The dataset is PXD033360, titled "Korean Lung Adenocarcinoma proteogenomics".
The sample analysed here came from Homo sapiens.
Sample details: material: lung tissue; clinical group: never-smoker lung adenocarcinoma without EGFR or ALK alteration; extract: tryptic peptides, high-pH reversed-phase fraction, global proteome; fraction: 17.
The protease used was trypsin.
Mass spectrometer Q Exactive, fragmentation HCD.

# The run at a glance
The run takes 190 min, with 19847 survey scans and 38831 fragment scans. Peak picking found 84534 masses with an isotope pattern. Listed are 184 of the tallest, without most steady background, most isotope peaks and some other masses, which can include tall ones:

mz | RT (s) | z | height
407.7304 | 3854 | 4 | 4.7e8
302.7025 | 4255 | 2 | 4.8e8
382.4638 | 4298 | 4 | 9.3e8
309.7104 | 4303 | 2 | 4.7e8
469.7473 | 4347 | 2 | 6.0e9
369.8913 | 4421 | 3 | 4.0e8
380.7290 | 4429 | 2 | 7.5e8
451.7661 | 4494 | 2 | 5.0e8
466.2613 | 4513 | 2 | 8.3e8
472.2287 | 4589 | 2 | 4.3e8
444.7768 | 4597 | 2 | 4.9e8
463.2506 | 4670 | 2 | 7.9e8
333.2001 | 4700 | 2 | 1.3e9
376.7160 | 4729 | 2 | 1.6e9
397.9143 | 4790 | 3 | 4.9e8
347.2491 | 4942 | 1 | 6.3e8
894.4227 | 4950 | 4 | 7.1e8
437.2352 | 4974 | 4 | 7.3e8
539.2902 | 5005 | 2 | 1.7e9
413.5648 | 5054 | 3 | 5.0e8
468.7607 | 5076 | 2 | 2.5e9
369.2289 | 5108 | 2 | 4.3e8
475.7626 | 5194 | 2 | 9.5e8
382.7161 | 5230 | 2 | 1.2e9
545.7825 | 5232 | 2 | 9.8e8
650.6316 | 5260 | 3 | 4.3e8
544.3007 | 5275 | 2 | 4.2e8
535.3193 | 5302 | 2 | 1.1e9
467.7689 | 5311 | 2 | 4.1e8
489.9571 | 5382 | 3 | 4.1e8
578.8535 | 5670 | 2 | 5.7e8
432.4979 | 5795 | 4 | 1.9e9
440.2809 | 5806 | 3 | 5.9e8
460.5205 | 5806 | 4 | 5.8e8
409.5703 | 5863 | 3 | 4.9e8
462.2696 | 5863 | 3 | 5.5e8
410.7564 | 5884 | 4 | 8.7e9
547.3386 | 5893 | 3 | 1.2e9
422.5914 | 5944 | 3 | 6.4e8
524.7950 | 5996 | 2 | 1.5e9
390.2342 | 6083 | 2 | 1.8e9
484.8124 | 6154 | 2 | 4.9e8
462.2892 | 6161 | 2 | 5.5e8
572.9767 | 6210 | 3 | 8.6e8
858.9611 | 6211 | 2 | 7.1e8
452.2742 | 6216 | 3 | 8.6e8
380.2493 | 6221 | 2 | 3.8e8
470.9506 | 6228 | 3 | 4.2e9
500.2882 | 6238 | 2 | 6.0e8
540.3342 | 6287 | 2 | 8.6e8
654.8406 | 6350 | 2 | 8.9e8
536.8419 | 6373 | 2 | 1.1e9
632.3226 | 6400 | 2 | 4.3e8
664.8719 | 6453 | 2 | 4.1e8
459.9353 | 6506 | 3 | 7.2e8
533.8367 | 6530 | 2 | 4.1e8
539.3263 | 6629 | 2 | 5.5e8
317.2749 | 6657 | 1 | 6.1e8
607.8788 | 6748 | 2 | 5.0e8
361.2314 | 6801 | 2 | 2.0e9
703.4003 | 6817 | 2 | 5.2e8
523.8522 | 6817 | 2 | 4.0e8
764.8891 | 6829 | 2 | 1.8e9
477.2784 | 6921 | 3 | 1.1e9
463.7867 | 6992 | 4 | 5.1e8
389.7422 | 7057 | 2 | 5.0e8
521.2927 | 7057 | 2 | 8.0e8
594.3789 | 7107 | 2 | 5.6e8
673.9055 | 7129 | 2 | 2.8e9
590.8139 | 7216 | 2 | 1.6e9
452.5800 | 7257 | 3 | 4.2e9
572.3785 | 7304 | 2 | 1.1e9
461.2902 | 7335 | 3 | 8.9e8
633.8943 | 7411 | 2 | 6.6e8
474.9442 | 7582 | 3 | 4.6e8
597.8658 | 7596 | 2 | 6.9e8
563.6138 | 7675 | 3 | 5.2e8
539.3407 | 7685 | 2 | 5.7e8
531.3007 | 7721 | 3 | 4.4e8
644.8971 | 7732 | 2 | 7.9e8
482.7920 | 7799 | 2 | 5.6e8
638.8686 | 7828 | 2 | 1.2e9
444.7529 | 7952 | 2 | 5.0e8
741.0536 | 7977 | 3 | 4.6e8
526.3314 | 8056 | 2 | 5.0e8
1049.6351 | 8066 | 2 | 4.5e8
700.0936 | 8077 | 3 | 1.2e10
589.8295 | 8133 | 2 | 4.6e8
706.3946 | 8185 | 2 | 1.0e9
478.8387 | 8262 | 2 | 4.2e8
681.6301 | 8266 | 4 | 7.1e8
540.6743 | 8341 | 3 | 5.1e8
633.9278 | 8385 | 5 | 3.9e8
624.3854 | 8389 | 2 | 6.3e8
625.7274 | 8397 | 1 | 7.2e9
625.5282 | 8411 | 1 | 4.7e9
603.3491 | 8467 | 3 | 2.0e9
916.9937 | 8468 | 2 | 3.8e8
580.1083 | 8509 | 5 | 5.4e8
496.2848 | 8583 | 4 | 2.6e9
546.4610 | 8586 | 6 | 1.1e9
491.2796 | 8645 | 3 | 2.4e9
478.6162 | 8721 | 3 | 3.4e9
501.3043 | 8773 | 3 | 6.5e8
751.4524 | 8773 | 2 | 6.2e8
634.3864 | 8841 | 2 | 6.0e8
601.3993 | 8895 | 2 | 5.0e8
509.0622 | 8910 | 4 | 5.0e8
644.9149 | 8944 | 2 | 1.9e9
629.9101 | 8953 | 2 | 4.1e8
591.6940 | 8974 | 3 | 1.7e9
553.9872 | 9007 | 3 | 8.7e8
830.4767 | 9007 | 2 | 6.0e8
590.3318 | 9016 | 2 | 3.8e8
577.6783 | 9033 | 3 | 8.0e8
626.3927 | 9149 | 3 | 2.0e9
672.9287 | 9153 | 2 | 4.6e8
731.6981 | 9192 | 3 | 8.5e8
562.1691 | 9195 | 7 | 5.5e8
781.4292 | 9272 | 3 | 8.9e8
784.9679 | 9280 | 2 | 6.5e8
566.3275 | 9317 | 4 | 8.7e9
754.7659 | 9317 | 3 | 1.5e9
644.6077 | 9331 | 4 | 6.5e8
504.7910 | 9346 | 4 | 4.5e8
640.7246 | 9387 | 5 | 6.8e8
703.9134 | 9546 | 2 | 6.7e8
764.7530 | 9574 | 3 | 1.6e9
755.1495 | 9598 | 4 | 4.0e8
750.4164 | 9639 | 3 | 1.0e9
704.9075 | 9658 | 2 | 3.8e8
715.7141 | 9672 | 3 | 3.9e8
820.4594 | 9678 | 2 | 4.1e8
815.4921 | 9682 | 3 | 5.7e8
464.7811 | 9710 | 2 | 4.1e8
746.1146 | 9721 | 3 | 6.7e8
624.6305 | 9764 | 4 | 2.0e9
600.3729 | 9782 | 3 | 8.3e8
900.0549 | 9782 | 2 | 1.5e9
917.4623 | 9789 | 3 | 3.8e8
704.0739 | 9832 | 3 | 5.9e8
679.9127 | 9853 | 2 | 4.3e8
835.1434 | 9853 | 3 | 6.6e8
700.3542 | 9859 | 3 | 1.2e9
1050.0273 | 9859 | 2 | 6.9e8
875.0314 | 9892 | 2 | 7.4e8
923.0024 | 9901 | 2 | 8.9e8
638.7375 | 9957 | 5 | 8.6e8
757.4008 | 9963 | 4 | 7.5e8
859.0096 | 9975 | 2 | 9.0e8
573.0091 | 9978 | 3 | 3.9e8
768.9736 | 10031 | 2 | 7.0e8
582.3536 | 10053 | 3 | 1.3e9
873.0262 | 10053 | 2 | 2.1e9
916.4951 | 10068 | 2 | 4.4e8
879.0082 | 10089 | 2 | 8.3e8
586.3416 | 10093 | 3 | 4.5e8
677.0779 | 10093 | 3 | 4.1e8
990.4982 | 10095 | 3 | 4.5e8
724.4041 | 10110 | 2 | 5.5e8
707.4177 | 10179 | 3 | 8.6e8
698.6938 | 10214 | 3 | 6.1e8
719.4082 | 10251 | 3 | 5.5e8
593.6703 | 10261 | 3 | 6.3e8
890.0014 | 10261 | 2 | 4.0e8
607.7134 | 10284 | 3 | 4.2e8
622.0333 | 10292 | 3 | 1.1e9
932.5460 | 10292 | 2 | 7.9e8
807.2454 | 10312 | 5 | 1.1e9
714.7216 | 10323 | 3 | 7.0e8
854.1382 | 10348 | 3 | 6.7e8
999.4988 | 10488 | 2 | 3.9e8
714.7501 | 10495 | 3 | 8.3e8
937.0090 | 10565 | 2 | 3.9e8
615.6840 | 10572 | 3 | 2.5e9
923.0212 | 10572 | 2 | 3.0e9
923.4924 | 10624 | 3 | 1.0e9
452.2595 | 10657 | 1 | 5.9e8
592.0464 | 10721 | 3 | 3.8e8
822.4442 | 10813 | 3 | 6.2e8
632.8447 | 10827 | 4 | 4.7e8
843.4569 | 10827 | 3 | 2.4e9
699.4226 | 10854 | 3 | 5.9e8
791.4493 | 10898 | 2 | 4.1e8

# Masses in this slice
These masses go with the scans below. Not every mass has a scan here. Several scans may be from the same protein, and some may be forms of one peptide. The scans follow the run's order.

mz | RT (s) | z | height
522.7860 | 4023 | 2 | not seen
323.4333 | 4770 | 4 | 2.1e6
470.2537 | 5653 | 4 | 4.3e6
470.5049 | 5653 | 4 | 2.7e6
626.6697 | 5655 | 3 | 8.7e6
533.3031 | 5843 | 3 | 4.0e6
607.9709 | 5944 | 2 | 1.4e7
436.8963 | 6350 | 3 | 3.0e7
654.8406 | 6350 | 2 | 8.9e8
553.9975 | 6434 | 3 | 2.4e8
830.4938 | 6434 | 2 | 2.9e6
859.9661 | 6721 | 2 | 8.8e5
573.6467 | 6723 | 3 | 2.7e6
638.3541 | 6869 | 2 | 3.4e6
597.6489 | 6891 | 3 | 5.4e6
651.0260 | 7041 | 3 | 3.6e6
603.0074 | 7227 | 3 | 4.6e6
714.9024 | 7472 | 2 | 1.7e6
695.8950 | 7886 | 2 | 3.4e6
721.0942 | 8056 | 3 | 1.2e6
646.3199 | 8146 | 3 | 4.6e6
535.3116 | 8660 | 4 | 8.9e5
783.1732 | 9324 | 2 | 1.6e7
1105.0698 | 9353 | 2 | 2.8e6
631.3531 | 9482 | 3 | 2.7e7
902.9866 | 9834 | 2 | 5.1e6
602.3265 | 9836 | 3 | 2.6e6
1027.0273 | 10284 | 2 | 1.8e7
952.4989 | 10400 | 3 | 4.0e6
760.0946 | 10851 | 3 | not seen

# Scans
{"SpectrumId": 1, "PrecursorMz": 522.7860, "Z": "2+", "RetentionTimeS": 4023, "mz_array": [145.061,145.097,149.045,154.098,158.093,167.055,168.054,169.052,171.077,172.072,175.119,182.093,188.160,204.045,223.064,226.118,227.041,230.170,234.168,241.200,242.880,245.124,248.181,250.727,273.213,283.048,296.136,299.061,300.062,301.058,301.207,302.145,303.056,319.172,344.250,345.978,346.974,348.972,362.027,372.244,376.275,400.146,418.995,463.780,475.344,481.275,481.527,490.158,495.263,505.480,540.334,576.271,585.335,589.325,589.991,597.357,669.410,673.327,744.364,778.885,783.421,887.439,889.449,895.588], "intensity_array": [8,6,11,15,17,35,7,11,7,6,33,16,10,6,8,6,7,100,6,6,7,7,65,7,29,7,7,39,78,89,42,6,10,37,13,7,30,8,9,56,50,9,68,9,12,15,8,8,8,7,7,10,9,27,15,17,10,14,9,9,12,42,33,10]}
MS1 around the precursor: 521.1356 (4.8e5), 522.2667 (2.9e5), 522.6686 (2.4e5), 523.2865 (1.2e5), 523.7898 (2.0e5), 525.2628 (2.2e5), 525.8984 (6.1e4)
Ranked matches:
1. [+229.1629]-AAPAGEGSR 99%
Protein: Heat shock protein beta-2 (HSPB2, Q16082)
Annotated peaks: 158.093 = y1-NH3, 175.119 = y1, 226.118 = PAG internal, 230.170 = intact tag, 245.124 = y2-NH3, 273.213 = a1, 301.207 = b1, 302.145 = y3-NH3, 319.172 = y3, 344.250 = a2, 372.244 = b2, 540.334 = b4, 576.271 = y6, 597.357 = b5, 673.327 = y7, 744.364 = y8, 783.421 = b7

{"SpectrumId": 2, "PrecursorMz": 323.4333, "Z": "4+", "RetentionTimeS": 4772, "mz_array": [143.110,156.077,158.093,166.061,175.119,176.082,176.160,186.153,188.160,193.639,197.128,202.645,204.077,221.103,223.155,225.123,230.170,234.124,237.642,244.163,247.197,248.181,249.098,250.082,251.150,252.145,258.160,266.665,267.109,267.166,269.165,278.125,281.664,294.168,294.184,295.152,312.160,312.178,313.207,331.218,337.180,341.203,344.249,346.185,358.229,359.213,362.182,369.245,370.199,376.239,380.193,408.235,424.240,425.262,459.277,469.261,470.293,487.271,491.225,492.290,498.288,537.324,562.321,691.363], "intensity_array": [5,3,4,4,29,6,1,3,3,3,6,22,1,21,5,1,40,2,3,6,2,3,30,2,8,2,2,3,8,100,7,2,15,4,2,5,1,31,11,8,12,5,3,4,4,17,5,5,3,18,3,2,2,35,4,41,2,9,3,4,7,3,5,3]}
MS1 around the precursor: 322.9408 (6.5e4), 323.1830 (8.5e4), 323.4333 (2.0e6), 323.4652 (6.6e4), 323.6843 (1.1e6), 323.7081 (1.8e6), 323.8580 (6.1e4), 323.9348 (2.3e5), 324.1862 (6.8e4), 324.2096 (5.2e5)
Ranked matches:
1. [+229.1629]-EQIEHLHR 99%
Protein: Nesprin-2 (SYNE2, Q8WXH0)
Annotated peaks: 158.093 = y1-NH3, 175.119 = y1, 230.170 = intact tag, 281.664 = y4²⁺, 294.168 = y2-H2O, 295.152 = y2-NH3, 312.178 = y2, 331.218 = a1, 337.180 = y5-H2O²⁺, 346.185 = y5²⁺, 359.213 = b1, 362.182 = IEH-H2O internal, 380.193 = IEH internal, 408.235 = y3-NH3, 425.262 = y3, 459.277 = a2, 469.261 = b2-H2O, 487.271 = b2, 562.321 = y4, 691.363 = y5

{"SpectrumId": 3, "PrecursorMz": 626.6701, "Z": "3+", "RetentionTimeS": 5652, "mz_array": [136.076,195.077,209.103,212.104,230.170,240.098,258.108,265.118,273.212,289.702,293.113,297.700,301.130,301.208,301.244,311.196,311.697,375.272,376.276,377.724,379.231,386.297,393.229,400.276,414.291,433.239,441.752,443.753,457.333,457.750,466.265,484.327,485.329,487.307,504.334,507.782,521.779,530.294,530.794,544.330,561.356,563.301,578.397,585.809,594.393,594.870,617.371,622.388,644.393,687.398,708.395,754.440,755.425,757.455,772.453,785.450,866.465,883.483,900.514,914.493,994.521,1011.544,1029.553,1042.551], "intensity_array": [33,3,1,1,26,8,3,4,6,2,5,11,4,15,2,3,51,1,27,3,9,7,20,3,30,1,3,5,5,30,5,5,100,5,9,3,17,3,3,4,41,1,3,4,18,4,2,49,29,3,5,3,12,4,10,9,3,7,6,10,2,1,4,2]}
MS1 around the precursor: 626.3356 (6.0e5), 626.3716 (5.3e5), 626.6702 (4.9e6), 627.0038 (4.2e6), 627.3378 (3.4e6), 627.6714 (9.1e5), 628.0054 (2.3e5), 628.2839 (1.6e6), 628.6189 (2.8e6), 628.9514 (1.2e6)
Ranked matches:
1. [+229.1629]-AIAHYEQQM[+15.9949]GQK[+229.1629] 99%
Protein: Guanylate-binding protein 1 (GBP1, P32455) (or a close relative)
Annotated peaks: 136.076 = imm Y, 209.103 = AH internal, 230.170 = intact tag, 240.098 = EQ-H2O internal, 258.108 = EQ internal, 265.118 = YE-CO internal, 273.212 = a1, 293.113 = YE internal, 301.130 = HY internal, 301.208 = b1, 311.697 = b4²⁺, 376.276 = y1, 386.297 = a2, 393.229 = b5²⁺, 414.291 = b2, 457.333 = a3, 457.750 = b6²⁺, 485.329 = b3, 487.307 = y2-NH3, 504.334 = y2, 521.779 = b7²⁺, 544.330 = y3-NH3, 561.356 = y3, 585.809 = b8²⁺, 594.393 = a4, 622.388 = b4, 644.393 = y4-CH4SO, 708.395 = y4, 757.455 = a5, 772.453 = y5-CH4SO, 785.450 = b5, 900.514 = y6-CH4SO, 914.493 = b6, 1029.553 = y7-CH4SO, 1042.551 = b7

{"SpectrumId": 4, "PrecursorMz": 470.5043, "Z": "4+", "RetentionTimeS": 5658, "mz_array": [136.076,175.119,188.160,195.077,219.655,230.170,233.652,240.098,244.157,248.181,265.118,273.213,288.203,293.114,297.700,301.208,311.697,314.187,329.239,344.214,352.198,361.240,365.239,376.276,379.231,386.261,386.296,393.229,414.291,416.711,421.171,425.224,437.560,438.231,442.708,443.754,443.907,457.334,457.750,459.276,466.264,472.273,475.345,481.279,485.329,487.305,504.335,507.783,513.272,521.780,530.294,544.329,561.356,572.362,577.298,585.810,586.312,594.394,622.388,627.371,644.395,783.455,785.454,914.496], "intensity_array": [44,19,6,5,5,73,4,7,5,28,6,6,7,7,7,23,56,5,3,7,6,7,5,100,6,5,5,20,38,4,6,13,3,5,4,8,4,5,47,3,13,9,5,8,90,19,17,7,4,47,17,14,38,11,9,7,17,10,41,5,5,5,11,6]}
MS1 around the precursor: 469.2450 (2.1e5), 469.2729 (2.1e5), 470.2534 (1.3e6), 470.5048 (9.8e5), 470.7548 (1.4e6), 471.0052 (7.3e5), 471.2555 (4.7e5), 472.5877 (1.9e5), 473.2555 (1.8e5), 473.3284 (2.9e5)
Ranked matches:
1. [+229.1629]-AIAHYEQQM[+15.9949]GQK[+229.1629] with an M+1 precursor 99%
Protein: Guanylate-binding protein 1 (GBP1, P32455) (or a close relative)
Annotated peaks: 136.076 = imm Y, 230.170 = intact tag, 244.157 = y2-NH3²⁺, 265.118 = YE-CO internal, 273.213 = a1, 293.114 = YE internal, 301.208 = b1, 311.697 = b4²⁺, 376.276 = y1, 386.296 = a2, 393.229 = b5²⁺, 414.291 = b2, 421.171 = YEQ internal, 457.334 = a3, 457.750 = b6²⁺, 485.329 = b3, 487.305 = y2-NH3, 504.335 = y2, 521.780 = b7²⁺, 544.329 = y3-NH3, 561.356 = y3, 577.298 = b8-NH3²⁺, 585.810 = b8²⁺, 586.312 = b8²⁺ isotope, 594.394 = a4, 622.388 = b4, 644.395 = y4-CH4SO, 785.454 = b5, 914.496 = b6

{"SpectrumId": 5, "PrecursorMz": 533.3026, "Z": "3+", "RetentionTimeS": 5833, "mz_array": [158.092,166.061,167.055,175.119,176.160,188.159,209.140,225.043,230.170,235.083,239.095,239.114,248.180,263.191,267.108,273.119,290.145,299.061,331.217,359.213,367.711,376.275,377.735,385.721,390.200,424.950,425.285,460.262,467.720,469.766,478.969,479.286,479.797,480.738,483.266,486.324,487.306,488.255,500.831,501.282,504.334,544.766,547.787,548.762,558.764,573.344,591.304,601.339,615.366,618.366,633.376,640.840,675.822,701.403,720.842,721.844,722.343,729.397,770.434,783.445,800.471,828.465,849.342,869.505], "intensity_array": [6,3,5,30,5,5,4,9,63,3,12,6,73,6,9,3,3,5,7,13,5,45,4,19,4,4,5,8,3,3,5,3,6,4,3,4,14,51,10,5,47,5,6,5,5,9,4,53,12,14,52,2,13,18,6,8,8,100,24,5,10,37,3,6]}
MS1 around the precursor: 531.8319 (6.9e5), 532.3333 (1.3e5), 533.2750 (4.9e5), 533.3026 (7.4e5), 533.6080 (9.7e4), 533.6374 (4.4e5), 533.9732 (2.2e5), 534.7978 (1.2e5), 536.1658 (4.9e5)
Ranked matches:
1. [+229.1629]-EELQVHEQK[+229.1629] 99%
Protein: Nesprin-2 (SYNE2, Q8WXH0)
Annotated peaks: 230.170 = intact tag, 239.114 = HE-CO internal, 267.108 = HE internal, 331.217 = a1, 359.213 = b1, 376.275 = y1, 385.721 = y4²⁺, 460.262 = a2, 483.266 = b6²⁺, 486.324 = y2-H2O, 487.306 = y2-NH3, 488.255 = b2, 504.334 = y2, 547.787 = b7²⁺, 573.344 = a3, 601.339 = b3, 615.366 = y3-H2O, 633.376 = y3, 701.403 = a4, 729.397 = b4, 770.434 = y4, 800.471 = a5, 828.465 = b5, 869.505 = y5

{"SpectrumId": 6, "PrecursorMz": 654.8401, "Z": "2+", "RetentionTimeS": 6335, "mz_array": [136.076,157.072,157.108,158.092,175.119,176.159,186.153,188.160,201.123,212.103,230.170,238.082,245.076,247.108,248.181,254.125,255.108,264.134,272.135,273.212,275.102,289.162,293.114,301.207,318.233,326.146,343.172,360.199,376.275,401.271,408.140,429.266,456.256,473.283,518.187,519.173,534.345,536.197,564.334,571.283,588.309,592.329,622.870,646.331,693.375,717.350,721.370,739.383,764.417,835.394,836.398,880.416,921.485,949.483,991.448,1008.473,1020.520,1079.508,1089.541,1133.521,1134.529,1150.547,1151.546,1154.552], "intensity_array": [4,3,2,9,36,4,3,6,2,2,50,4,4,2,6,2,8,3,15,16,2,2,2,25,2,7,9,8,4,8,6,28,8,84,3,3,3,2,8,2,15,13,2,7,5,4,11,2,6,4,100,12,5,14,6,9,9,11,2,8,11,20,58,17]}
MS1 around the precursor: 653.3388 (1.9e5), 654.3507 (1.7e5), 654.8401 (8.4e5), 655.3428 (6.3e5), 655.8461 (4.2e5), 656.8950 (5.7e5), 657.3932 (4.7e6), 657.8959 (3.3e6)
Ranked matches:
1. [+229.1629]-AQYEDIANR 99%
Protein: Keratin, type II cytoskeletal 8 (KRT8, P05787) (or a close relative)
Annotated peaks: 136.076 = imm Y, 157.108 = y1-H2O, 158.092 = y1-NH3, 175.119 = y1, 230.170 = intact tag, 245.076 = ED internal, 272.135 = y2-NH3, 273.212 = a1, 275.102 = YE-H2O internal, 289.162 = y2, 293.114 = YE internal, 301.207 = b1, 343.172 = y3-NH3, 360.199 = y3, 401.271 = a2, 408.140 = YED internal, 429.266 = b2, 456.256 = y4-NH3, 473.283 = y4, 536.197 = QYED internal, 564.334 = a3, 571.283 = y5-NH3, 588.309 = y5, 592.329 = b3, 646.331 = precursor-NH3²⁺, 693.375 = a4, 717.350 = y6, 721.370 = b4, 836.398 = b5, 880.416 = y7, 921.485 = a6, 949.483 = b6, 991.448 = y8-NH3, 1008.473 = y8, 1020.520 = b7

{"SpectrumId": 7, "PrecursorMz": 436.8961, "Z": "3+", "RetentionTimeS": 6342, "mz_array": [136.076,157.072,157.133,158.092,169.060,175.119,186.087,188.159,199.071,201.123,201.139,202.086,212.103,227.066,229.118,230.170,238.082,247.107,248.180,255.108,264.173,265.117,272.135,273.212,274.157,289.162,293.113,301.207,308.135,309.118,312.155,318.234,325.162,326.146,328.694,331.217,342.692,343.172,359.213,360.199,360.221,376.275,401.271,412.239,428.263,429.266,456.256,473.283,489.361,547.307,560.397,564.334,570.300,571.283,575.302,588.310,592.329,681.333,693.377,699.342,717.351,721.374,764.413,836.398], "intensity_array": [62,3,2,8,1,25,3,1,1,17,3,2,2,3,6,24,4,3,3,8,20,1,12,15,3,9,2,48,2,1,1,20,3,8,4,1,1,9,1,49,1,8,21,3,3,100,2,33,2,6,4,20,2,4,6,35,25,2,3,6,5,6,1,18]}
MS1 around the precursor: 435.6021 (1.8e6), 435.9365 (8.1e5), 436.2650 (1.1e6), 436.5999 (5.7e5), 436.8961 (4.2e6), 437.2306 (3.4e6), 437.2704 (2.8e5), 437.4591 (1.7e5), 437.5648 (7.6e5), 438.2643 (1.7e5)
The same neutral mass as scan 6, at another charge and at about the same time. Recurring here: that scan's b4, b5, y1, y2, y3, y4, y5 and y6.
Ranked matches:
1. [+229.1629]-AQYEDIANR 99%
Protein: Keratin, type II cytoskeletal 8 (KRT8, P05787) (or a close relative)
Annotated peaks: 136.076 = imm Y, 158.092 = y1-NH3, 175.119 = y1, 186.087 = AN internal, 201.123 = DI-CO internal, 229.118 = DI internal, 230.170 = intact tag, 265.117 = YE-CO internal, 272.135 = y2-NH3, 273.212 = a1, 289.162 = y2, 293.113 = YE internal, 301.207 = b1, 343.172 = y3-NH3, 360.199 = y3, 401.271 = a2, 412.239 = b2-NH3, 429.266 = b2, 456.256 = y4-NH3, 473.283 = y4, 564.334 = a3, 570.300 = y5-H2O, 571.283 = y5-NH3, 575.302 = b3-NH3, 588.310 = y5, 592.329 = b3, 693.377 = a4, 699.342 = y6-H2O, 717.351 = y6, 721.374 = b4, 836.398 = b5

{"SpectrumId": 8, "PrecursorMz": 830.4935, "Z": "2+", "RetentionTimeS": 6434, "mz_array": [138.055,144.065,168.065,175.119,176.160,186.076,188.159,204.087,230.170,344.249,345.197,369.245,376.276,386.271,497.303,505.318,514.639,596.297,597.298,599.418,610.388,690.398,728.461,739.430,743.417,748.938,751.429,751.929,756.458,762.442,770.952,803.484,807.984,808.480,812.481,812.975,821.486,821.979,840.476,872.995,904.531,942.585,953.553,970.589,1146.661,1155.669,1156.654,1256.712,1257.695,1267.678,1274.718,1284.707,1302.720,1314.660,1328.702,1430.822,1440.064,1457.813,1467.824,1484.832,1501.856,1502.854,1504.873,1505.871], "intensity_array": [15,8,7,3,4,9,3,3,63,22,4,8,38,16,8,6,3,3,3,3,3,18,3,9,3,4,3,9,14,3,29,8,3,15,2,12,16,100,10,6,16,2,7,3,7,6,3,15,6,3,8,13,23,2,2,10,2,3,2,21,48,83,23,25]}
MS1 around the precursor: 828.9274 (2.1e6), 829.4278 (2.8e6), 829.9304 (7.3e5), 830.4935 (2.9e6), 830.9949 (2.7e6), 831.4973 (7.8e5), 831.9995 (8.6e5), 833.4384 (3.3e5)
Ranked matches:
1. [+229.1629]-RQLETLGQEK[+229.1629] 99%
Protein: Keratin, type II cytoskeletal 8 (KRT8, P05787) (or a close relative)
Annotated peaks: 230.170 = intact tag, 376.276 = y1, 386.271 = b1, 497.303 = b2-NH3, 505.318 = y2, 599.418 = a3, 610.388 = b3-NH3, 690.398 = y4, 728.461 = a4, 739.430 = b4-NH3, 756.458 = b4, 803.484 = y5, 821.486 = precursor-H2O²⁺, 821.979 = precursor-NH3²⁺, 840.476 = b5-NH3, 904.531 = y6, 970.589 = b6, 1146.661 = y8, 1155.669 = b8, 1256.712 = y9-H2O, 1257.695 = y9-NH3, 1267.678 = b9-NH3, 1274.718 = y9, 1284.707 = b9

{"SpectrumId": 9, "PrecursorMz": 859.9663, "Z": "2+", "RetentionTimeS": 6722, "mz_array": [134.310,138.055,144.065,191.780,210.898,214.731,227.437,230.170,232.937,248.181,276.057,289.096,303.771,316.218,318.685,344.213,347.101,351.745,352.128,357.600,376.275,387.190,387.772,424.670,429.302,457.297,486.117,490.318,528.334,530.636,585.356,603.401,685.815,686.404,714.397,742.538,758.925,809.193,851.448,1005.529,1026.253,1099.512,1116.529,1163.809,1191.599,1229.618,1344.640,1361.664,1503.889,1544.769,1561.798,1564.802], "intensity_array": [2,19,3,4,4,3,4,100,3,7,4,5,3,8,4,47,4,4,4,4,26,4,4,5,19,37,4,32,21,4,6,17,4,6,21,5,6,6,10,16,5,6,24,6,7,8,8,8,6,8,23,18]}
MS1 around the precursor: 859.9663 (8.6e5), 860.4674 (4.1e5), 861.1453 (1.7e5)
Ranked matches:
1. [+229.1629]-NLAGEC[+57.0215]QNINK[+229.1629] 99%
Protein: Nesprin-2 (SYNE2, Q8WXH0)
Annotated peaks: 230.170 = intact tag, 289.096 = C[+57.0215]Q internal, 316.218 = a1, 344.213 = b1, 347.101 = GEC[+57.0215] internal, 376.275 = y1, 429.302 = a2, 457.297 = b2, 490.318 = y2, 528.334 = b3, 585.356 = b4, 603.401 = y3, 686.404 = a5, 714.397 = b5, 851.448 = precursor-NH3²⁺, 1005.529 = y6, 1099.512 = b8-NH3, 1116.529 = b8, 1191.599 = y8, 1229.618 = b9

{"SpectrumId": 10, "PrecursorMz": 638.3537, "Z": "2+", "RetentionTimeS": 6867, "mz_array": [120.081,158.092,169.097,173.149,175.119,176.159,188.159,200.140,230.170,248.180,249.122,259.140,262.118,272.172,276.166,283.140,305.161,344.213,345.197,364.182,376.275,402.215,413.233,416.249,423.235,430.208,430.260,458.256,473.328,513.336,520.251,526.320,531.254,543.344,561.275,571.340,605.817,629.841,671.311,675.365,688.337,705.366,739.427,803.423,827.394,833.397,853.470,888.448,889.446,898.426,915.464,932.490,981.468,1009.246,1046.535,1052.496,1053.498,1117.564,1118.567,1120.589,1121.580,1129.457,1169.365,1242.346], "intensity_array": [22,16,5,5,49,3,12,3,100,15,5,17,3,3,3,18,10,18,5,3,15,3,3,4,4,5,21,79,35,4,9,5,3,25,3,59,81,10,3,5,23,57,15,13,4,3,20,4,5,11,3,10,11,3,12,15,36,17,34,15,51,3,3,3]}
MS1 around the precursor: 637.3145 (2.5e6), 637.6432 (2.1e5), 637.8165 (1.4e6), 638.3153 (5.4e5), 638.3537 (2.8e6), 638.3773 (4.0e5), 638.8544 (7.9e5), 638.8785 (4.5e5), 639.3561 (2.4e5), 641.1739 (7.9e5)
Ranked matches:
1. [+229.1629]-NNIPANFTR 99%
Protein: UAP56-interacting factor (FYTTD1, Q96QD9)
Annotated peaks: 120.081 = imm F, 158.092 = y1-NH3, 169.097 = PA internal, 175.119 = y1, 230.170 = intact tag, 249.122 = FT internal, 259.140 = y2-NH3, 262.118 = NF internal, 276.166 = y2, 283.140 = PAN internal, 344.213 = b1, 423.235 = y3, 430.208 = PANF internal, 430.260 = a2, 458.256 = b2, 520.251 = y4-NH3, 531.254 = PANFT internal, 543.344 = a3, 571.340 = b3, 629.841 = precursor-NH3²⁺, 688.337 = y6-NH3, 705.366 = y6, 739.427 = b5, 853.470 = b6, 915.464 = y8-NH3, 932.490 = y8

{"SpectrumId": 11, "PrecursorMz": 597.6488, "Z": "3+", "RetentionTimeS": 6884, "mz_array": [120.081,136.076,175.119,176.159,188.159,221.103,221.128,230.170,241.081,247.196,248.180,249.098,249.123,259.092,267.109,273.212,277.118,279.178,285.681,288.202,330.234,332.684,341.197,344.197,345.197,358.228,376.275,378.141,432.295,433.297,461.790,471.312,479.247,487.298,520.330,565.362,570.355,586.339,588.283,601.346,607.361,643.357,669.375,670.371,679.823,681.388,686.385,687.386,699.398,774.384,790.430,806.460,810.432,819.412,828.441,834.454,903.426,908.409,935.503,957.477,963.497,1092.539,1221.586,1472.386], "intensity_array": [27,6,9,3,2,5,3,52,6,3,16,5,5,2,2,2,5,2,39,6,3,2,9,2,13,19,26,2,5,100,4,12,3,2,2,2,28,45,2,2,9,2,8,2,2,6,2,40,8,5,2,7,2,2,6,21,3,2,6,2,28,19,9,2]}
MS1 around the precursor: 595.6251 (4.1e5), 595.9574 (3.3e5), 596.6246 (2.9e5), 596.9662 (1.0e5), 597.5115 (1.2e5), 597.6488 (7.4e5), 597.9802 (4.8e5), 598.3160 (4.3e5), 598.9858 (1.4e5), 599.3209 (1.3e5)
Ranked matches:
1. [+229.1629]-QLDTFEEEHGK[+229.1629] 99%
Protein: Nesprin-2 (SYNE2, Q8WXH0)
Annotated peaks: 120.081 = imm F, 221.128 = TF-CO internal, 230.170 = intact tag, 241.081 = EE-H2O internal, 249.098 = EH-H2O internal, 249.123 = TF internal, 259.092 = EE internal, 267.109 = EH internal, 277.118 = FE internal, 285.681 = y3²⁺, 330.234 = a1, 341.197 = y4-H2O²⁺, 358.228 = b1, 376.275 = y1, 433.297 = y2, 471.312 = b2, 479.247 = y6²⁺, 570.355 = y3, 586.339 = b3, 669.375 = b4-H2O, 679.823 = b9²⁺, 681.388 = y4-H2O, 687.386 = b4, 699.398 = y4, 806.460 = a5, 810.432 = y5-H2O, 828.441 = y5, 834.454 = b5, 935.503 = a6, 957.477 = y6, 963.497 = b6, 1092.539 = b7, 1221.586 = b8

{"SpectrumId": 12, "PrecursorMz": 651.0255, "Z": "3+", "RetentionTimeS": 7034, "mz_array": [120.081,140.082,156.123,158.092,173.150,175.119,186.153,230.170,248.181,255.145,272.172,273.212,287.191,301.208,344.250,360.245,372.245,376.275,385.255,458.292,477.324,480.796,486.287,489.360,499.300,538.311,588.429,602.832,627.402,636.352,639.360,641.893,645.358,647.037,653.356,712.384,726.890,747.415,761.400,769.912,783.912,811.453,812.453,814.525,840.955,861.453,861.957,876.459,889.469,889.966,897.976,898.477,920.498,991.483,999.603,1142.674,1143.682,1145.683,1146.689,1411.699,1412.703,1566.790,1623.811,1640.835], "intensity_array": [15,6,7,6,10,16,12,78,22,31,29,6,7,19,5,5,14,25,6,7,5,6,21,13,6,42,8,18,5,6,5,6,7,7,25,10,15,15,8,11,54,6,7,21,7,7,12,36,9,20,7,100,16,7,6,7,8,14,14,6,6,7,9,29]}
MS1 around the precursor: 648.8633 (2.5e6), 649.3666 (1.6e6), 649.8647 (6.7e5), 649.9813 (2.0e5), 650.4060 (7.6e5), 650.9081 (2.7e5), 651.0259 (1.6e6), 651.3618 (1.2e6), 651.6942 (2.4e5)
Ranked matches:
1. [+229.1629]-GTSQK[+229.1629]DETFNLPR 99%
Protein: Guanylate-binding protein 1 (GBP1, P32455)
Annotated peaks: 120.081 = imm F, 158.092 = y1-NH3, 175.119 = y1, 230.170 = intact tag, 255.145 = y2-NH3, 272.172 = y2, 287.191 = b1, 360.245 = a2, 385.255 = y3, 480.796 = b5²⁺, 499.300 = y4, 538.311 = b6²⁺, 602.832 = b7²⁺, 653.356 = b8²⁺, 726.890 = b9²⁺, 747.415 = y6, 783.912 = b10²⁺, 876.459 = y7, 991.483 = y8

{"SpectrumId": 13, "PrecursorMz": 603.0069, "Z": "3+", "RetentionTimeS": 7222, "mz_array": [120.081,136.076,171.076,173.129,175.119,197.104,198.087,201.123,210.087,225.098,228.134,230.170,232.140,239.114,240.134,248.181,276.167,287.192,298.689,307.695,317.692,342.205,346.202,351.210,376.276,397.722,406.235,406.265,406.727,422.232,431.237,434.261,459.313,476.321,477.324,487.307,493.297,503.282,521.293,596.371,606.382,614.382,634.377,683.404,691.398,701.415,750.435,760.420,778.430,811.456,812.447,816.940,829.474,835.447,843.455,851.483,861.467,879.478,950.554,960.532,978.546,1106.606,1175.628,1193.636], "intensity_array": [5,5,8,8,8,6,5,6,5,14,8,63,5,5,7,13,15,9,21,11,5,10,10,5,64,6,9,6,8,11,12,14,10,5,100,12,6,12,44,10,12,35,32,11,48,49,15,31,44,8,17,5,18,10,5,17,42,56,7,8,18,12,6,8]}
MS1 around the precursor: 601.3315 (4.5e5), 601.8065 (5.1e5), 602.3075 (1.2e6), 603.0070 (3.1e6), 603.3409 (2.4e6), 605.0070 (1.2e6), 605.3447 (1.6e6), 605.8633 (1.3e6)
Ranked matches:
1. [+229.1629]-GFSLGSTVQSHTK[+229.1629] 99%
Protein: Guanylate-binding protein 1 (GBP1, P32455)
Annotated peaks: 120.081 = imm F, 173.129 = SL-CO internal, 197.104 = SH-CO internal, 201.123 = SL internal, 225.098 = SH internal, 228.134 = VQ internal, 230.170 = intact tag, 239.114 = HT internal, 287.192 = b1, 298.689 = y3-H2O²⁺, 307.695 = y3²⁺, 342.205 = y4-H2O²⁺, 351.210 = y4²⁺, 376.276 = y1, 406.235 = y5-H2O²⁺, 406.265 = a2, 406.727 = y5-NH3²⁺, 434.261 = b2, 459.313 = y2-H2O, 477.324 = y2, 493.297 = a3, 503.282 = b3-H2O, 521.293 = b3, 596.371 = y3-H2O, 606.382 = a4, 614.382 = y3, 634.377 = b4, 683.404 = y4-H2O, 691.398 = b5, 701.415 = y4, 750.435 = a6, 760.420 = b6-H2O, 778.430 = b6, 811.456 = y5-H2O, 812.447 = y5-NH3, 829.474 = y5, 851.483 = a7, 861.467 = b7-H2O, 879.478 = b7, 950.554 = a8, 960.532 = b8-H2O, 978.546 = b8, 1106.606 = b9, 1175.628 = b10-H2O, 1193.636 = b10

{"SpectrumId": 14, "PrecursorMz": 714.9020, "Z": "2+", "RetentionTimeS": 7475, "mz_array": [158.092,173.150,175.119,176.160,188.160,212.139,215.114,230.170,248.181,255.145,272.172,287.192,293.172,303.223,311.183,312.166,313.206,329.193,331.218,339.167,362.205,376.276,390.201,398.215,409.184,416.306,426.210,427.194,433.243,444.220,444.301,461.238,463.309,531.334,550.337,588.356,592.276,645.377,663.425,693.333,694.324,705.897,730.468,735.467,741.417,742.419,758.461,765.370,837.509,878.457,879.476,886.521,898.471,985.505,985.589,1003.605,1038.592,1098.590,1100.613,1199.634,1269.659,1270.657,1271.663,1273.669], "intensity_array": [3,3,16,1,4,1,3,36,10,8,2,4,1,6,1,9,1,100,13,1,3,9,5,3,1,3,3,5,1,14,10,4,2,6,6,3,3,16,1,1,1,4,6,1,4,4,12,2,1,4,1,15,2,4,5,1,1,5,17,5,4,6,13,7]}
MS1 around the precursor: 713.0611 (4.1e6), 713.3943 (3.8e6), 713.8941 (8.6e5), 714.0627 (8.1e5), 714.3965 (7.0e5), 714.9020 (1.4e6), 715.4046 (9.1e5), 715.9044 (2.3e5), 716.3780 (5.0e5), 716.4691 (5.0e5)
Ranked matches:
1. [+229.1629]-TLSGGIQVN[+0.9840]GPR 99%
Protein: Guanylate-binding protein 1 (GBP1, P32455)
Annotated peaks: 158.092 = y1-NH3, 175.119 = y1, 230.170 = intact tag, 255.145 = y2-NH3, 272.172 = y2, 303.223 = a1, 311.183 = y3-H2O, 312.166 = y3-NH3, 329.193 = y3, 331.218 = b1, 416.306 = a2, 426.210 = y4-H2O, 427.194 = y4-NH3, 444.220 = y4, 444.301 = b2, 531.334 = b3, 588.356 = b4, 645.377 = b5, 705.897 = precursor-H2O²⁺, 730.468 = a6, 758.461 = b6, 886.521 = b7, 898.471 = y9, 985.505 = y10, 985.589 = b8, 1098.590 = y11, 1100.613 = b9

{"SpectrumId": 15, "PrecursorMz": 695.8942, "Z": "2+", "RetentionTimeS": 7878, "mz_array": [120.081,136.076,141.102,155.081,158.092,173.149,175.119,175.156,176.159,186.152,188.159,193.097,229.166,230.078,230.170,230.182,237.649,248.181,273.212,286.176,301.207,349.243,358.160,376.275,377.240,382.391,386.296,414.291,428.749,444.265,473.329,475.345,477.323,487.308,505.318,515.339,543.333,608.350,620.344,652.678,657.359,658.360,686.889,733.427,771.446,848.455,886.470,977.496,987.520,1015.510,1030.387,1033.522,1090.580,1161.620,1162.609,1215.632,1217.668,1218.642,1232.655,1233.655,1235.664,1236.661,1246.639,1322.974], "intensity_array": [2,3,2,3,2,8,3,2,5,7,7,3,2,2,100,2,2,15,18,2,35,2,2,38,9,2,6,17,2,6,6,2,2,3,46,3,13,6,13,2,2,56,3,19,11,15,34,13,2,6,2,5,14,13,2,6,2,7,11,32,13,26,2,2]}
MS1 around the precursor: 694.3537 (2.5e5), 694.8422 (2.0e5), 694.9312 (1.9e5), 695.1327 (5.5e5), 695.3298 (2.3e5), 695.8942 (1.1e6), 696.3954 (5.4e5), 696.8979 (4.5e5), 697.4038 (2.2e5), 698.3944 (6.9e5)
Ranked matches:
1. [+229.1629]-ALEDIDEK[+229.1629] 99%
Protein: Nesprin-2 (SYNE2, Q8WXH0)
Annotated peaks: 230.170 = intact tag, 273.212 = a1, 301.207 = b1, 358.160 = LED internal, 376.275 = y1, 386.296 = a2, 414.291 = b2, 487.308 = y2-H2O, 505.318 = y2, 515.339 = a3, 543.333 = b3, 620.344 = y3, 658.360 = b4, 686.889 = precursor-H2O²⁺, 733.427 = y4, 771.446 = b5, 848.455 = y5, 886.470 = b6, 977.496 = y6, 987.520 = a7, 1015.510 = b7, 1090.580 = y7

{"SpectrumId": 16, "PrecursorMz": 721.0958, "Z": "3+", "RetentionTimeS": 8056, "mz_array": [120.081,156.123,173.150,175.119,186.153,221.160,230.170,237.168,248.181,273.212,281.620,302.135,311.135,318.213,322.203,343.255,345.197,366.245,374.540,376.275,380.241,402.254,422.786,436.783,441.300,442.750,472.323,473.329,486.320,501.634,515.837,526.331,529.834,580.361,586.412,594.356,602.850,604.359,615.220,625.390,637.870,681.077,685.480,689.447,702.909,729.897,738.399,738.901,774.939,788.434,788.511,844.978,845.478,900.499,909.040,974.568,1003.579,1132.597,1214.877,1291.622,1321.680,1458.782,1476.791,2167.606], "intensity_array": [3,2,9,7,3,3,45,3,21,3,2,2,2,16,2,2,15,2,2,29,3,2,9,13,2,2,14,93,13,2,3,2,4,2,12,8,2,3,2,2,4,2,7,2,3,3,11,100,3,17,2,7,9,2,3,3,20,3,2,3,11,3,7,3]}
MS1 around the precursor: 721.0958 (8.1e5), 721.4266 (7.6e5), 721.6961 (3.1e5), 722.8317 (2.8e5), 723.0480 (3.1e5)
Ranked matches:
1. [+229.1629]-DGK[+229.1629]LVSESSDVLPK[+229.1629] 99%
Protein: Keratin, type II cytoskeletal 8 (KRT8, P05787) (or a close relative)
Annotated peaks: 230.170 = intact tag, 237.168 = y2²⁺, 302.135 = SDV internal, 345.197 = b1, 376.275 = y1, 380.241 = b3²⁺, 436.783 = b4²⁺, 473.329 = y2, 486.320 = b5²⁺, 529.834 = b6²⁺, 586.412 = y3, 594.356 = b7²⁺, 637.870 = b8²⁺, 685.480 = y4, 729.897 = b10-H2O²⁺, 738.901 = b10²⁺, 788.434 = b11²⁺, 844.978 = b12²⁺, 845.478 = b12²⁺ isotope, 909.040 = y13²⁺, 974.568 = y7, 1458.782 = b10-H2O, 1476.791 = b10

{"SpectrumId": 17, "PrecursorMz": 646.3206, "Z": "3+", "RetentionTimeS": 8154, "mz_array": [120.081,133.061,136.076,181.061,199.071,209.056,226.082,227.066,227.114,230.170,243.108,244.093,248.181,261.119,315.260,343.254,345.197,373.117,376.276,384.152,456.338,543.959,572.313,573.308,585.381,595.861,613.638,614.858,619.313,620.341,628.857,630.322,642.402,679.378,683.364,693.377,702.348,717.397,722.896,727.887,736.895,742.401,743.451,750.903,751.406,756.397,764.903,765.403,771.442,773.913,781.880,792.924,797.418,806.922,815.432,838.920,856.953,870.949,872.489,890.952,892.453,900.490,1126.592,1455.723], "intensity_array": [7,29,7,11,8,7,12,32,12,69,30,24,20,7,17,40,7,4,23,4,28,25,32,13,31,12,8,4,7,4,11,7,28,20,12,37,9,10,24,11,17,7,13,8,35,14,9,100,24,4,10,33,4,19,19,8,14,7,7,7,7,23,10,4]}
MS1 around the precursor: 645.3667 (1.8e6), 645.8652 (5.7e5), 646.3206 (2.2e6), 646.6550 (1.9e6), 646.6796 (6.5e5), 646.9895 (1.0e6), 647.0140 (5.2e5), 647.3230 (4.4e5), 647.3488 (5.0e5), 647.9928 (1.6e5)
Ranked matches:
1. [+229.1629]-LLEGEESRLESGM[+15.9949]QN 99%
Protein: Keratin, type II cytoskeletal 8 (KRT8, P05787) (or a close relative)
Annotated peaks: 133.061 = y1, 230.170 = intact tag, 243.108 = y2-H2O, 244.093 = y2-NH3, 261.119 = y2, 315.260 = a1, 343.254 = b1, 456.338 = b2, 572.313 = b8²⁺, 585.381 = b3, 620.341 = b9-NH3²⁺, 628.857 = b9²⁺, 642.402 = b4, 693.377 = b10²⁺, 727.887 = b11-H2O²⁺, 736.895 = b11²⁺, 743.451 = a5, 756.397 = b12-H2O²⁺, 765.403 = b12²⁺, 771.442 = b5, 838.920 = b13²⁺, 872.489 = a6, 900.490 = b6, 1126.592 = b8-NH3

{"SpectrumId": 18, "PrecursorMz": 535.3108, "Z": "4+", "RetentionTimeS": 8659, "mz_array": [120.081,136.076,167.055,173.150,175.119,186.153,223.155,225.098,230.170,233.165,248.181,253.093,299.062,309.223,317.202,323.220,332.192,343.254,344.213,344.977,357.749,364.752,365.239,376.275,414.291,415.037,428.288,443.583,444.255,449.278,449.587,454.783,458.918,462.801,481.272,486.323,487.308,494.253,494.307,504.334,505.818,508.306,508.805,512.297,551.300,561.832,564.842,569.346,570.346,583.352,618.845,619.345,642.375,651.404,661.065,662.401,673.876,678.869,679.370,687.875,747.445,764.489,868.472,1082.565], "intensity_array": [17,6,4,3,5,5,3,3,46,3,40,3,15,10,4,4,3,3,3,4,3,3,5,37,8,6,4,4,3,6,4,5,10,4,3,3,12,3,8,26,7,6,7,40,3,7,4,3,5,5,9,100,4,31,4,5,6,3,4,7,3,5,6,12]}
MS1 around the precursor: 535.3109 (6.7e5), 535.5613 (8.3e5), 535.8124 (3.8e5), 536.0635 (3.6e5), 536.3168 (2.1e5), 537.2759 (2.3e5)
Ranked matches:
1. [+229.1629]-SSFK[+229.1629]DVDHLFQK[+229.1629] 99%
Protein: Guanylate-binding protein 1 (GBP1, P32455)
Annotated peaks: 120.081 = imm F, 225.098 = DH-CO internal, 230.170 = intact tag, 253.093 = DH internal, 317.202 = b1, 376.275 = y1, 454.783 = b4²⁺, 458.918 = b8³⁺, 486.323 = y2-H2O, 487.308 = y2-NH3, 504.334 = y2, 512.297 = b5²⁺, 551.300 = b3, 561.832 = b6²⁺, 619.345 = b7²⁺, 651.404 = y3, 678.869 = b8-H2O²⁺, 679.370 = b8-H2O²⁺ isotope, 687.875 = b8²⁺, 764.489 = y4

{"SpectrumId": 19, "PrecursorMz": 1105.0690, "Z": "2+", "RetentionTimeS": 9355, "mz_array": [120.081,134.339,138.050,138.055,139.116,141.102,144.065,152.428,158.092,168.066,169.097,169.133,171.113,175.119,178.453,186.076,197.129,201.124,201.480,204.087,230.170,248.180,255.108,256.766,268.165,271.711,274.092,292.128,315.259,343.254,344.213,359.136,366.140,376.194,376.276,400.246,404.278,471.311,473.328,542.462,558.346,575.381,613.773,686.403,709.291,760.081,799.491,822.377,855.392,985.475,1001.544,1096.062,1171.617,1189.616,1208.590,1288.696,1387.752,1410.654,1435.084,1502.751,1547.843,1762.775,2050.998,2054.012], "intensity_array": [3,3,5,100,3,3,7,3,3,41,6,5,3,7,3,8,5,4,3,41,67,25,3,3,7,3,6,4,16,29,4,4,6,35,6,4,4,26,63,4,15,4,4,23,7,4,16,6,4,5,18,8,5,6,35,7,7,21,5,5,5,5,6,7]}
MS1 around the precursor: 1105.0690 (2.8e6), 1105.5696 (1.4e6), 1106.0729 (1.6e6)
Ranked matches:
1. [+229.1629]-LQSQISDTSVVLSMDNSR 99%
Protein: Keratin, type II cytoskeletal 8 (KRT8, P05787) (or a close relative)
Annotated peaks: 158.092 = y1-NH3, 175.119 = y1, 230.170 = intact tag, 315.259 = a1, 343.254 = b1, 376.194 = y3, 471.311 = b2, 558.346 = b3, 686.403 = b4, 709.291 = y6, 799.491 = b5, 822.377 = y7, 1001.544 = b7, 1096.062 = precursor-H2O²⁺, 1171.617 = b9-H2O, 1189.616 = b9, 1208.590 = y11, 1288.696 = b10, 1387.752 = b11, 1410.654 = y13

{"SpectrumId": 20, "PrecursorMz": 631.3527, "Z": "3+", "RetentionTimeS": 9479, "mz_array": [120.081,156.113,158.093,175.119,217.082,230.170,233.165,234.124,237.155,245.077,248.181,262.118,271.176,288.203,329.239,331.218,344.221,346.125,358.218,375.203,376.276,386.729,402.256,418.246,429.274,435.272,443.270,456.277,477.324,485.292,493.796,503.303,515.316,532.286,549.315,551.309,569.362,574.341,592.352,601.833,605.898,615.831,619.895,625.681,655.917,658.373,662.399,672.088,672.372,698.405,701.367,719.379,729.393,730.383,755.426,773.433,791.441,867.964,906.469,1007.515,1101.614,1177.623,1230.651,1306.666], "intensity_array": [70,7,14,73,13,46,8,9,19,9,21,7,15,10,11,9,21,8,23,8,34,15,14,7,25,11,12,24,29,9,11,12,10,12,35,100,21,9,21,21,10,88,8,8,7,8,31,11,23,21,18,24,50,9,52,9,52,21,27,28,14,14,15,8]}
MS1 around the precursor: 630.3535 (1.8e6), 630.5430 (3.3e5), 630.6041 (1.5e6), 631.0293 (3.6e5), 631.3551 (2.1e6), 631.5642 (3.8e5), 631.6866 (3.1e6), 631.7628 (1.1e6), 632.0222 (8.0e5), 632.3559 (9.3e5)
Ranked matches:
1. [+229.1629]-SRLEGLTDEINFLR 99%
Protein: Keratin, type II cytoskeletal 8 (KRT8, P05787) (or a close relative)
Annotated peaks: 120.081 = imm F, 158.093 = y1-NH3, 175.119 = y1, 217.082 = TD internal, 230.170 = intact tag, 234.124 = NF-CO internal, 237.155 = b2²⁺, 245.077 = DE internal, 262.118 = NF internal, 271.176 = y2-NH3, 288.203 = y2, 346.125 = TDE internal, 358.218 = b4²⁺, 375.203 = INF internal, 386.729 = b5²⁺, 418.246 = y3-NH3, 435.272 = y3, 443.270 = b6²⁺, 456.277 = b2-NH3, 493.796 = b7²⁺, 532.286 = y4-NH3, 549.315 = y4, 551.309 = b8²⁺, 569.362 = b3-NH3, 615.831 = b9²⁺, 625.681 = precursor-NH3³⁺, 662.399 = y5, 672.372 = b10²⁺, 698.405 = b4-NH3, 701.367 = y12-H2O²⁺, 729.393 = b11²⁺, 755.426 = b5-NH3, 773.433 = y6-H2O, 791.441 = y6, 906.469 = y7, 1007.515 = y8, 1101.614 = b8, 1177.623 = y10, 1230.651 = b9, 1306.666 = y11

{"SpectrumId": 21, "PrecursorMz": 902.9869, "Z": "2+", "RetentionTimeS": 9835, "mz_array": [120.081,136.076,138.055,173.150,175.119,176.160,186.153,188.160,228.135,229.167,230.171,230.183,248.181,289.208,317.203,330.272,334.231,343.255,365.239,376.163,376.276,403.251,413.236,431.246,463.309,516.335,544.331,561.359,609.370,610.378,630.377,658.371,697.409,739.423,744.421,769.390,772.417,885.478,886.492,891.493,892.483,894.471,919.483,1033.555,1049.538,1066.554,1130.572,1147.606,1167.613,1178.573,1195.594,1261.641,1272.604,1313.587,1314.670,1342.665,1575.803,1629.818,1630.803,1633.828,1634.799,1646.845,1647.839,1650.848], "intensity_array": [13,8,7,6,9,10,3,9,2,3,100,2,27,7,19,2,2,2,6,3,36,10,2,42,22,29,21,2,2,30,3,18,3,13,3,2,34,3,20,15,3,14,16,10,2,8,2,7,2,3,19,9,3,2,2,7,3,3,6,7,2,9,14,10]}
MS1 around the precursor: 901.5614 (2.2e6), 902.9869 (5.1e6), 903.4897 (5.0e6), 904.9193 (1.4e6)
Ranked matches:
1. [+229.1629]-SNINNFFEFSK[+229.1629] 99%
Protein: Nesprin-2 (SYNE2, Q8WXH0)
Annotated peaks: 120.081 = imm F, 228.135 = NI internal, 230.171 = intact tag, 289.208 = a1, 317.203 = b1, 376.163 = NNF internal, 376.276 = y1, 403.251 = a2, 413.236 = b2-H2O, 431.246 = b2, 463.309 = y2, 516.335 = a3, 544.331 = b3, 610.378 = y3, 630.377 = a4, 658.371 = b4, 739.423 = y4, 744.421 = a5, 772.417 = b5, 886.492 = y5, 891.493 = a6, 894.471 = precursor-NH3²⁺, 919.483 = b6, 1033.555 = y6, 1066.554 = b7, 1130.572 = y7-NH3, 1147.606 = y7, 1178.573 = b8-NH3, 1195.594 = b8, 1261.641 = y8, 1314.670 = a9, 1342.665 = b9

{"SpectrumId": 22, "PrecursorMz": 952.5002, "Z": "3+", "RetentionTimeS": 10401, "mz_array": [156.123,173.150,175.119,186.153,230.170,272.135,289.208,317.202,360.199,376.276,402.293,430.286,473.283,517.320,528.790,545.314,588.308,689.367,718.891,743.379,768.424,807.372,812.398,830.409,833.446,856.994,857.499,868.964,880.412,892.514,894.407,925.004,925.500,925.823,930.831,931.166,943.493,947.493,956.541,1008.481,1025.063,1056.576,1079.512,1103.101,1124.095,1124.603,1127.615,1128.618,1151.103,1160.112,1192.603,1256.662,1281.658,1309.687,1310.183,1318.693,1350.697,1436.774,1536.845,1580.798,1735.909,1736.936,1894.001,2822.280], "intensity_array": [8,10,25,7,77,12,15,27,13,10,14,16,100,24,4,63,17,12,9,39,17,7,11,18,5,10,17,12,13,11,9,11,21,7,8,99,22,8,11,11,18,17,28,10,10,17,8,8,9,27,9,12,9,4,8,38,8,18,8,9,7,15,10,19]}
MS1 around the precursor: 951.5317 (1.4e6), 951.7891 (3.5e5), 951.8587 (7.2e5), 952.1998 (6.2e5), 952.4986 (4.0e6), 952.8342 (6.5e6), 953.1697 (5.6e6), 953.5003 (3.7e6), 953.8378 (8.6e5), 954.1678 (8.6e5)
Against scan 7, this peptide measures about 1546.81 Da heavier. The peaks in common include scan 7's y1, y3, y4 and y5.
Ranked matches:
1. [+229.1629]-SLDM[+15.9949]DSIIAEVK[+229.1629]AQYEDIANR 99%
Protein: Keratin, type II cytoskeletal 8 (KRT8, P05787) (or a close relative)
Annotated peaks: 175.119 = y1, 230.170 = intact tag, 272.135 = y2-NH3, 289.208 = a1, 317.202 = b1, 360.199 = y3, 402.293 = a2, 430.286 = b2, 473.283 = y4, 517.320 = a3, 545.314 = b3, 588.308 = y5, 718.891 = y10²⁺, 743.379 = b5-CH4SO, 768.424 = y11²⁺, 807.372 = b5, 830.409 = b6-CH4SO, 880.412 = y7, 894.407 = b6, 925.004 = y14²⁺, 925.500 = y14²⁺ isotope, 931.166 = precursor-CH4SO³⁺, 943.493 = b7-CH4SO, 1008.481 = y8, 1025.063 = y16²⁺, 1056.576 = b8-CH4SO, 1079.512 = y9, 1127.615 = b9-CH4SO, 1128.618 = b9-CH4SO isotope, 1256.662 = b10-CH4SO, 1436.774 = y10, 1735.909 = y13

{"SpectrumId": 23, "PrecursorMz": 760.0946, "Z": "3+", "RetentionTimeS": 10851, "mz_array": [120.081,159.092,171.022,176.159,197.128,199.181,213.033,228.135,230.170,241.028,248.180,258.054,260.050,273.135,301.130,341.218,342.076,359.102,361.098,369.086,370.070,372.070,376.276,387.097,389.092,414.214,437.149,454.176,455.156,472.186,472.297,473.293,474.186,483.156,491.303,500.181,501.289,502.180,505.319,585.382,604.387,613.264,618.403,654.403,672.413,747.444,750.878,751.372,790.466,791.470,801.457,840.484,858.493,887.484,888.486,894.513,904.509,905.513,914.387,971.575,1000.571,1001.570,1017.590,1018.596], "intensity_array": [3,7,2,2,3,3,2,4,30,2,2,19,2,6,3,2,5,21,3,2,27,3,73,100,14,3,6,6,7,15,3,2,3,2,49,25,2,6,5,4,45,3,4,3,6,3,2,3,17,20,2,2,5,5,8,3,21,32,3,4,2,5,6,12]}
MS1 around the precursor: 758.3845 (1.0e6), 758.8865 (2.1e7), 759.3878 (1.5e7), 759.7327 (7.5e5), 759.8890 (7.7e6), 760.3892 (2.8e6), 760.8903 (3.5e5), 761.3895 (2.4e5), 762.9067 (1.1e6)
Ranked matches:
1. [+229.1629]-ELISWLVGQEFELEK[+229.1629] 99%
Protein: Nesprin-2 (SYNE2, Q8WXH0)
Annotated peaks: 120.081 = imm F, 159.092 = imm W, 230.170 = intact tag, 376.276 = y1, 472.297 = b2, 505.319 = y2, 585.382 = b3, 618.403 = y3, 654.403 = b4-H2O, 672.413 = b4, 747.444 = y4, 840.484 = b5-H2O, 858.493 = b5, 894.513 = y5, 971.575 = b6

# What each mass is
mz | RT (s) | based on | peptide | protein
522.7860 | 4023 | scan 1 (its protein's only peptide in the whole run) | [+229.1629]-AAPAGEGSR | HSPB2 (rests on one peptide)
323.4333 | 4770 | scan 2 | [+229.1629]-EQIEHLHR | SYNE2
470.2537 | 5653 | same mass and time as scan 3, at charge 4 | [+229.1629]-AIAHYEQQM[+15.9949]GQK[+229.1629] | GBP1 (or a close relative)
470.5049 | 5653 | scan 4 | [+229.1629]-AIAHYEQQM[+15.9949]GQK[+229.1629] with an M+1 precursor | GBP1 (or a close relative)
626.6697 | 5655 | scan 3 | [+229.1629]-AIAHYEQQM[+15.9949]GQK[+229.1629] | GBP1 (or a close relative)
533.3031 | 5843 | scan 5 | [+229.1629]-EELQVHEQK[+229.1629] | SYNE2
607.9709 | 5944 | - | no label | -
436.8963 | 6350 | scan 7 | [+229.1629]-AQYEDIANR | KRT8 (or a close relative)
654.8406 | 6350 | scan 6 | [+229.1629]-AQYEDIANR | KRT8 (or a close relative)
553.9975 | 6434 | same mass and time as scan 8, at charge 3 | [+229.1629]-RQLETLGQEK[+229.1629] | KRT8 (or a close relative)
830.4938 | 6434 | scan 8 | [+229.1629]-RQLETLGQEK[+229.1629] | KRT8 (or a close relative)
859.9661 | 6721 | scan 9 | [+229.1629]-NLAGEC[+57.0215]QNINK[+229.1629] | SYNE2
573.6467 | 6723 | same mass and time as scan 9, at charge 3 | [+229.1629]-NLAGEC[+57.0215]QNINK[+229.1629] | SYNE2
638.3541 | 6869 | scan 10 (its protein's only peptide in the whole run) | [+229.1629]-NNIPANFTR | FYTTD1 (rests on one peptide)
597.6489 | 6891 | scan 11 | [+229.1629]-QLDTFEEEHGK[+229.1629] | SYNE2
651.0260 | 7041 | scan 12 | [+229.1629]-GTSQK[+229.1629]DETFNLPR | GBP1
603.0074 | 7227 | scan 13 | [+229.1629]-GFSLGSTVQSHTK[+229.1629] | GBP1
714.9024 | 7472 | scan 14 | [+229.1629]-TLSGGIQVN[+0.9840]GPR | GBP1
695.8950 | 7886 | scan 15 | [+229.1629]-ALEDIDEK[+229.1629] | SYNE2
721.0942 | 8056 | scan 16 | [+229.1629]-DGK[+229.1629]LVSESSDVLPK[+229.1629] | KRT8 (or a close relative)
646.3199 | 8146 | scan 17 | [+229.1629]-LLEGEESRLESGM[+15.9949]QN | KRT8 (or a close relative)
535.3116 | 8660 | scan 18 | [+229.1629]-SSFK[+229.1629]DVDHLFQK[+229.1629] | GBP1
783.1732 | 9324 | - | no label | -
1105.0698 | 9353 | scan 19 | [+229.1629]-LQSQISDTSVVLSMDNSR | KRT8 (or a close relative)
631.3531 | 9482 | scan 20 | [+229.1629]-SRLEGLTDEINFLR | KRT8 (or a close relative)
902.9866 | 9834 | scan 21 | [+229.1629]-SNINNFFEFSK[+229.1629] | SYNE2
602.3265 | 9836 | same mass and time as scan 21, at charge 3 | [+229.1629]-SNINNFFEFSK[+229.1629] | SYNE2
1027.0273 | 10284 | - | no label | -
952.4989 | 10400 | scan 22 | [+229.1629]-SLDM[+15.9949]DSIIAEVK[+229.1629]AQYEDIANR | KRT8 (or a close relative)
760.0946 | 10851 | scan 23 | [+229.1629]-ELISWLVGQEFELEK[+229.1629] | SYNE2

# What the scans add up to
- Scans 2, 5, 9, 11, 15, 21 and 23: 7 peptides of Nesprin-2 (SYNE2, Q8WXH0). These scans cover residues 548-558, 1684-1692, 1912-1926, 3037-3047, 3667-3674, 4986-4996 and 5889-5896 of its 6885 residues.
- Scans 3, 4, 12, 13, 14 and 18: 5 peptides of Guanylate-binding protein 1 (GBP1, P32455). These scans cover residues 64-76, 211-223, 281-292, 331-342 and 371-382 of its 592 residues. 1 of the peptides could also come from a close relative.
- Scans 6, 7, 8, 16, 17, 19, 20 and 22: 7 peptides of Keratin, type II cytoskeletal 8 (KRT8, P05787). These scans cover residues 149-158, 212-225, 235-273, 394-408 and 470-483 of its 483 residues. 2 of the peptides could also come from a close relative.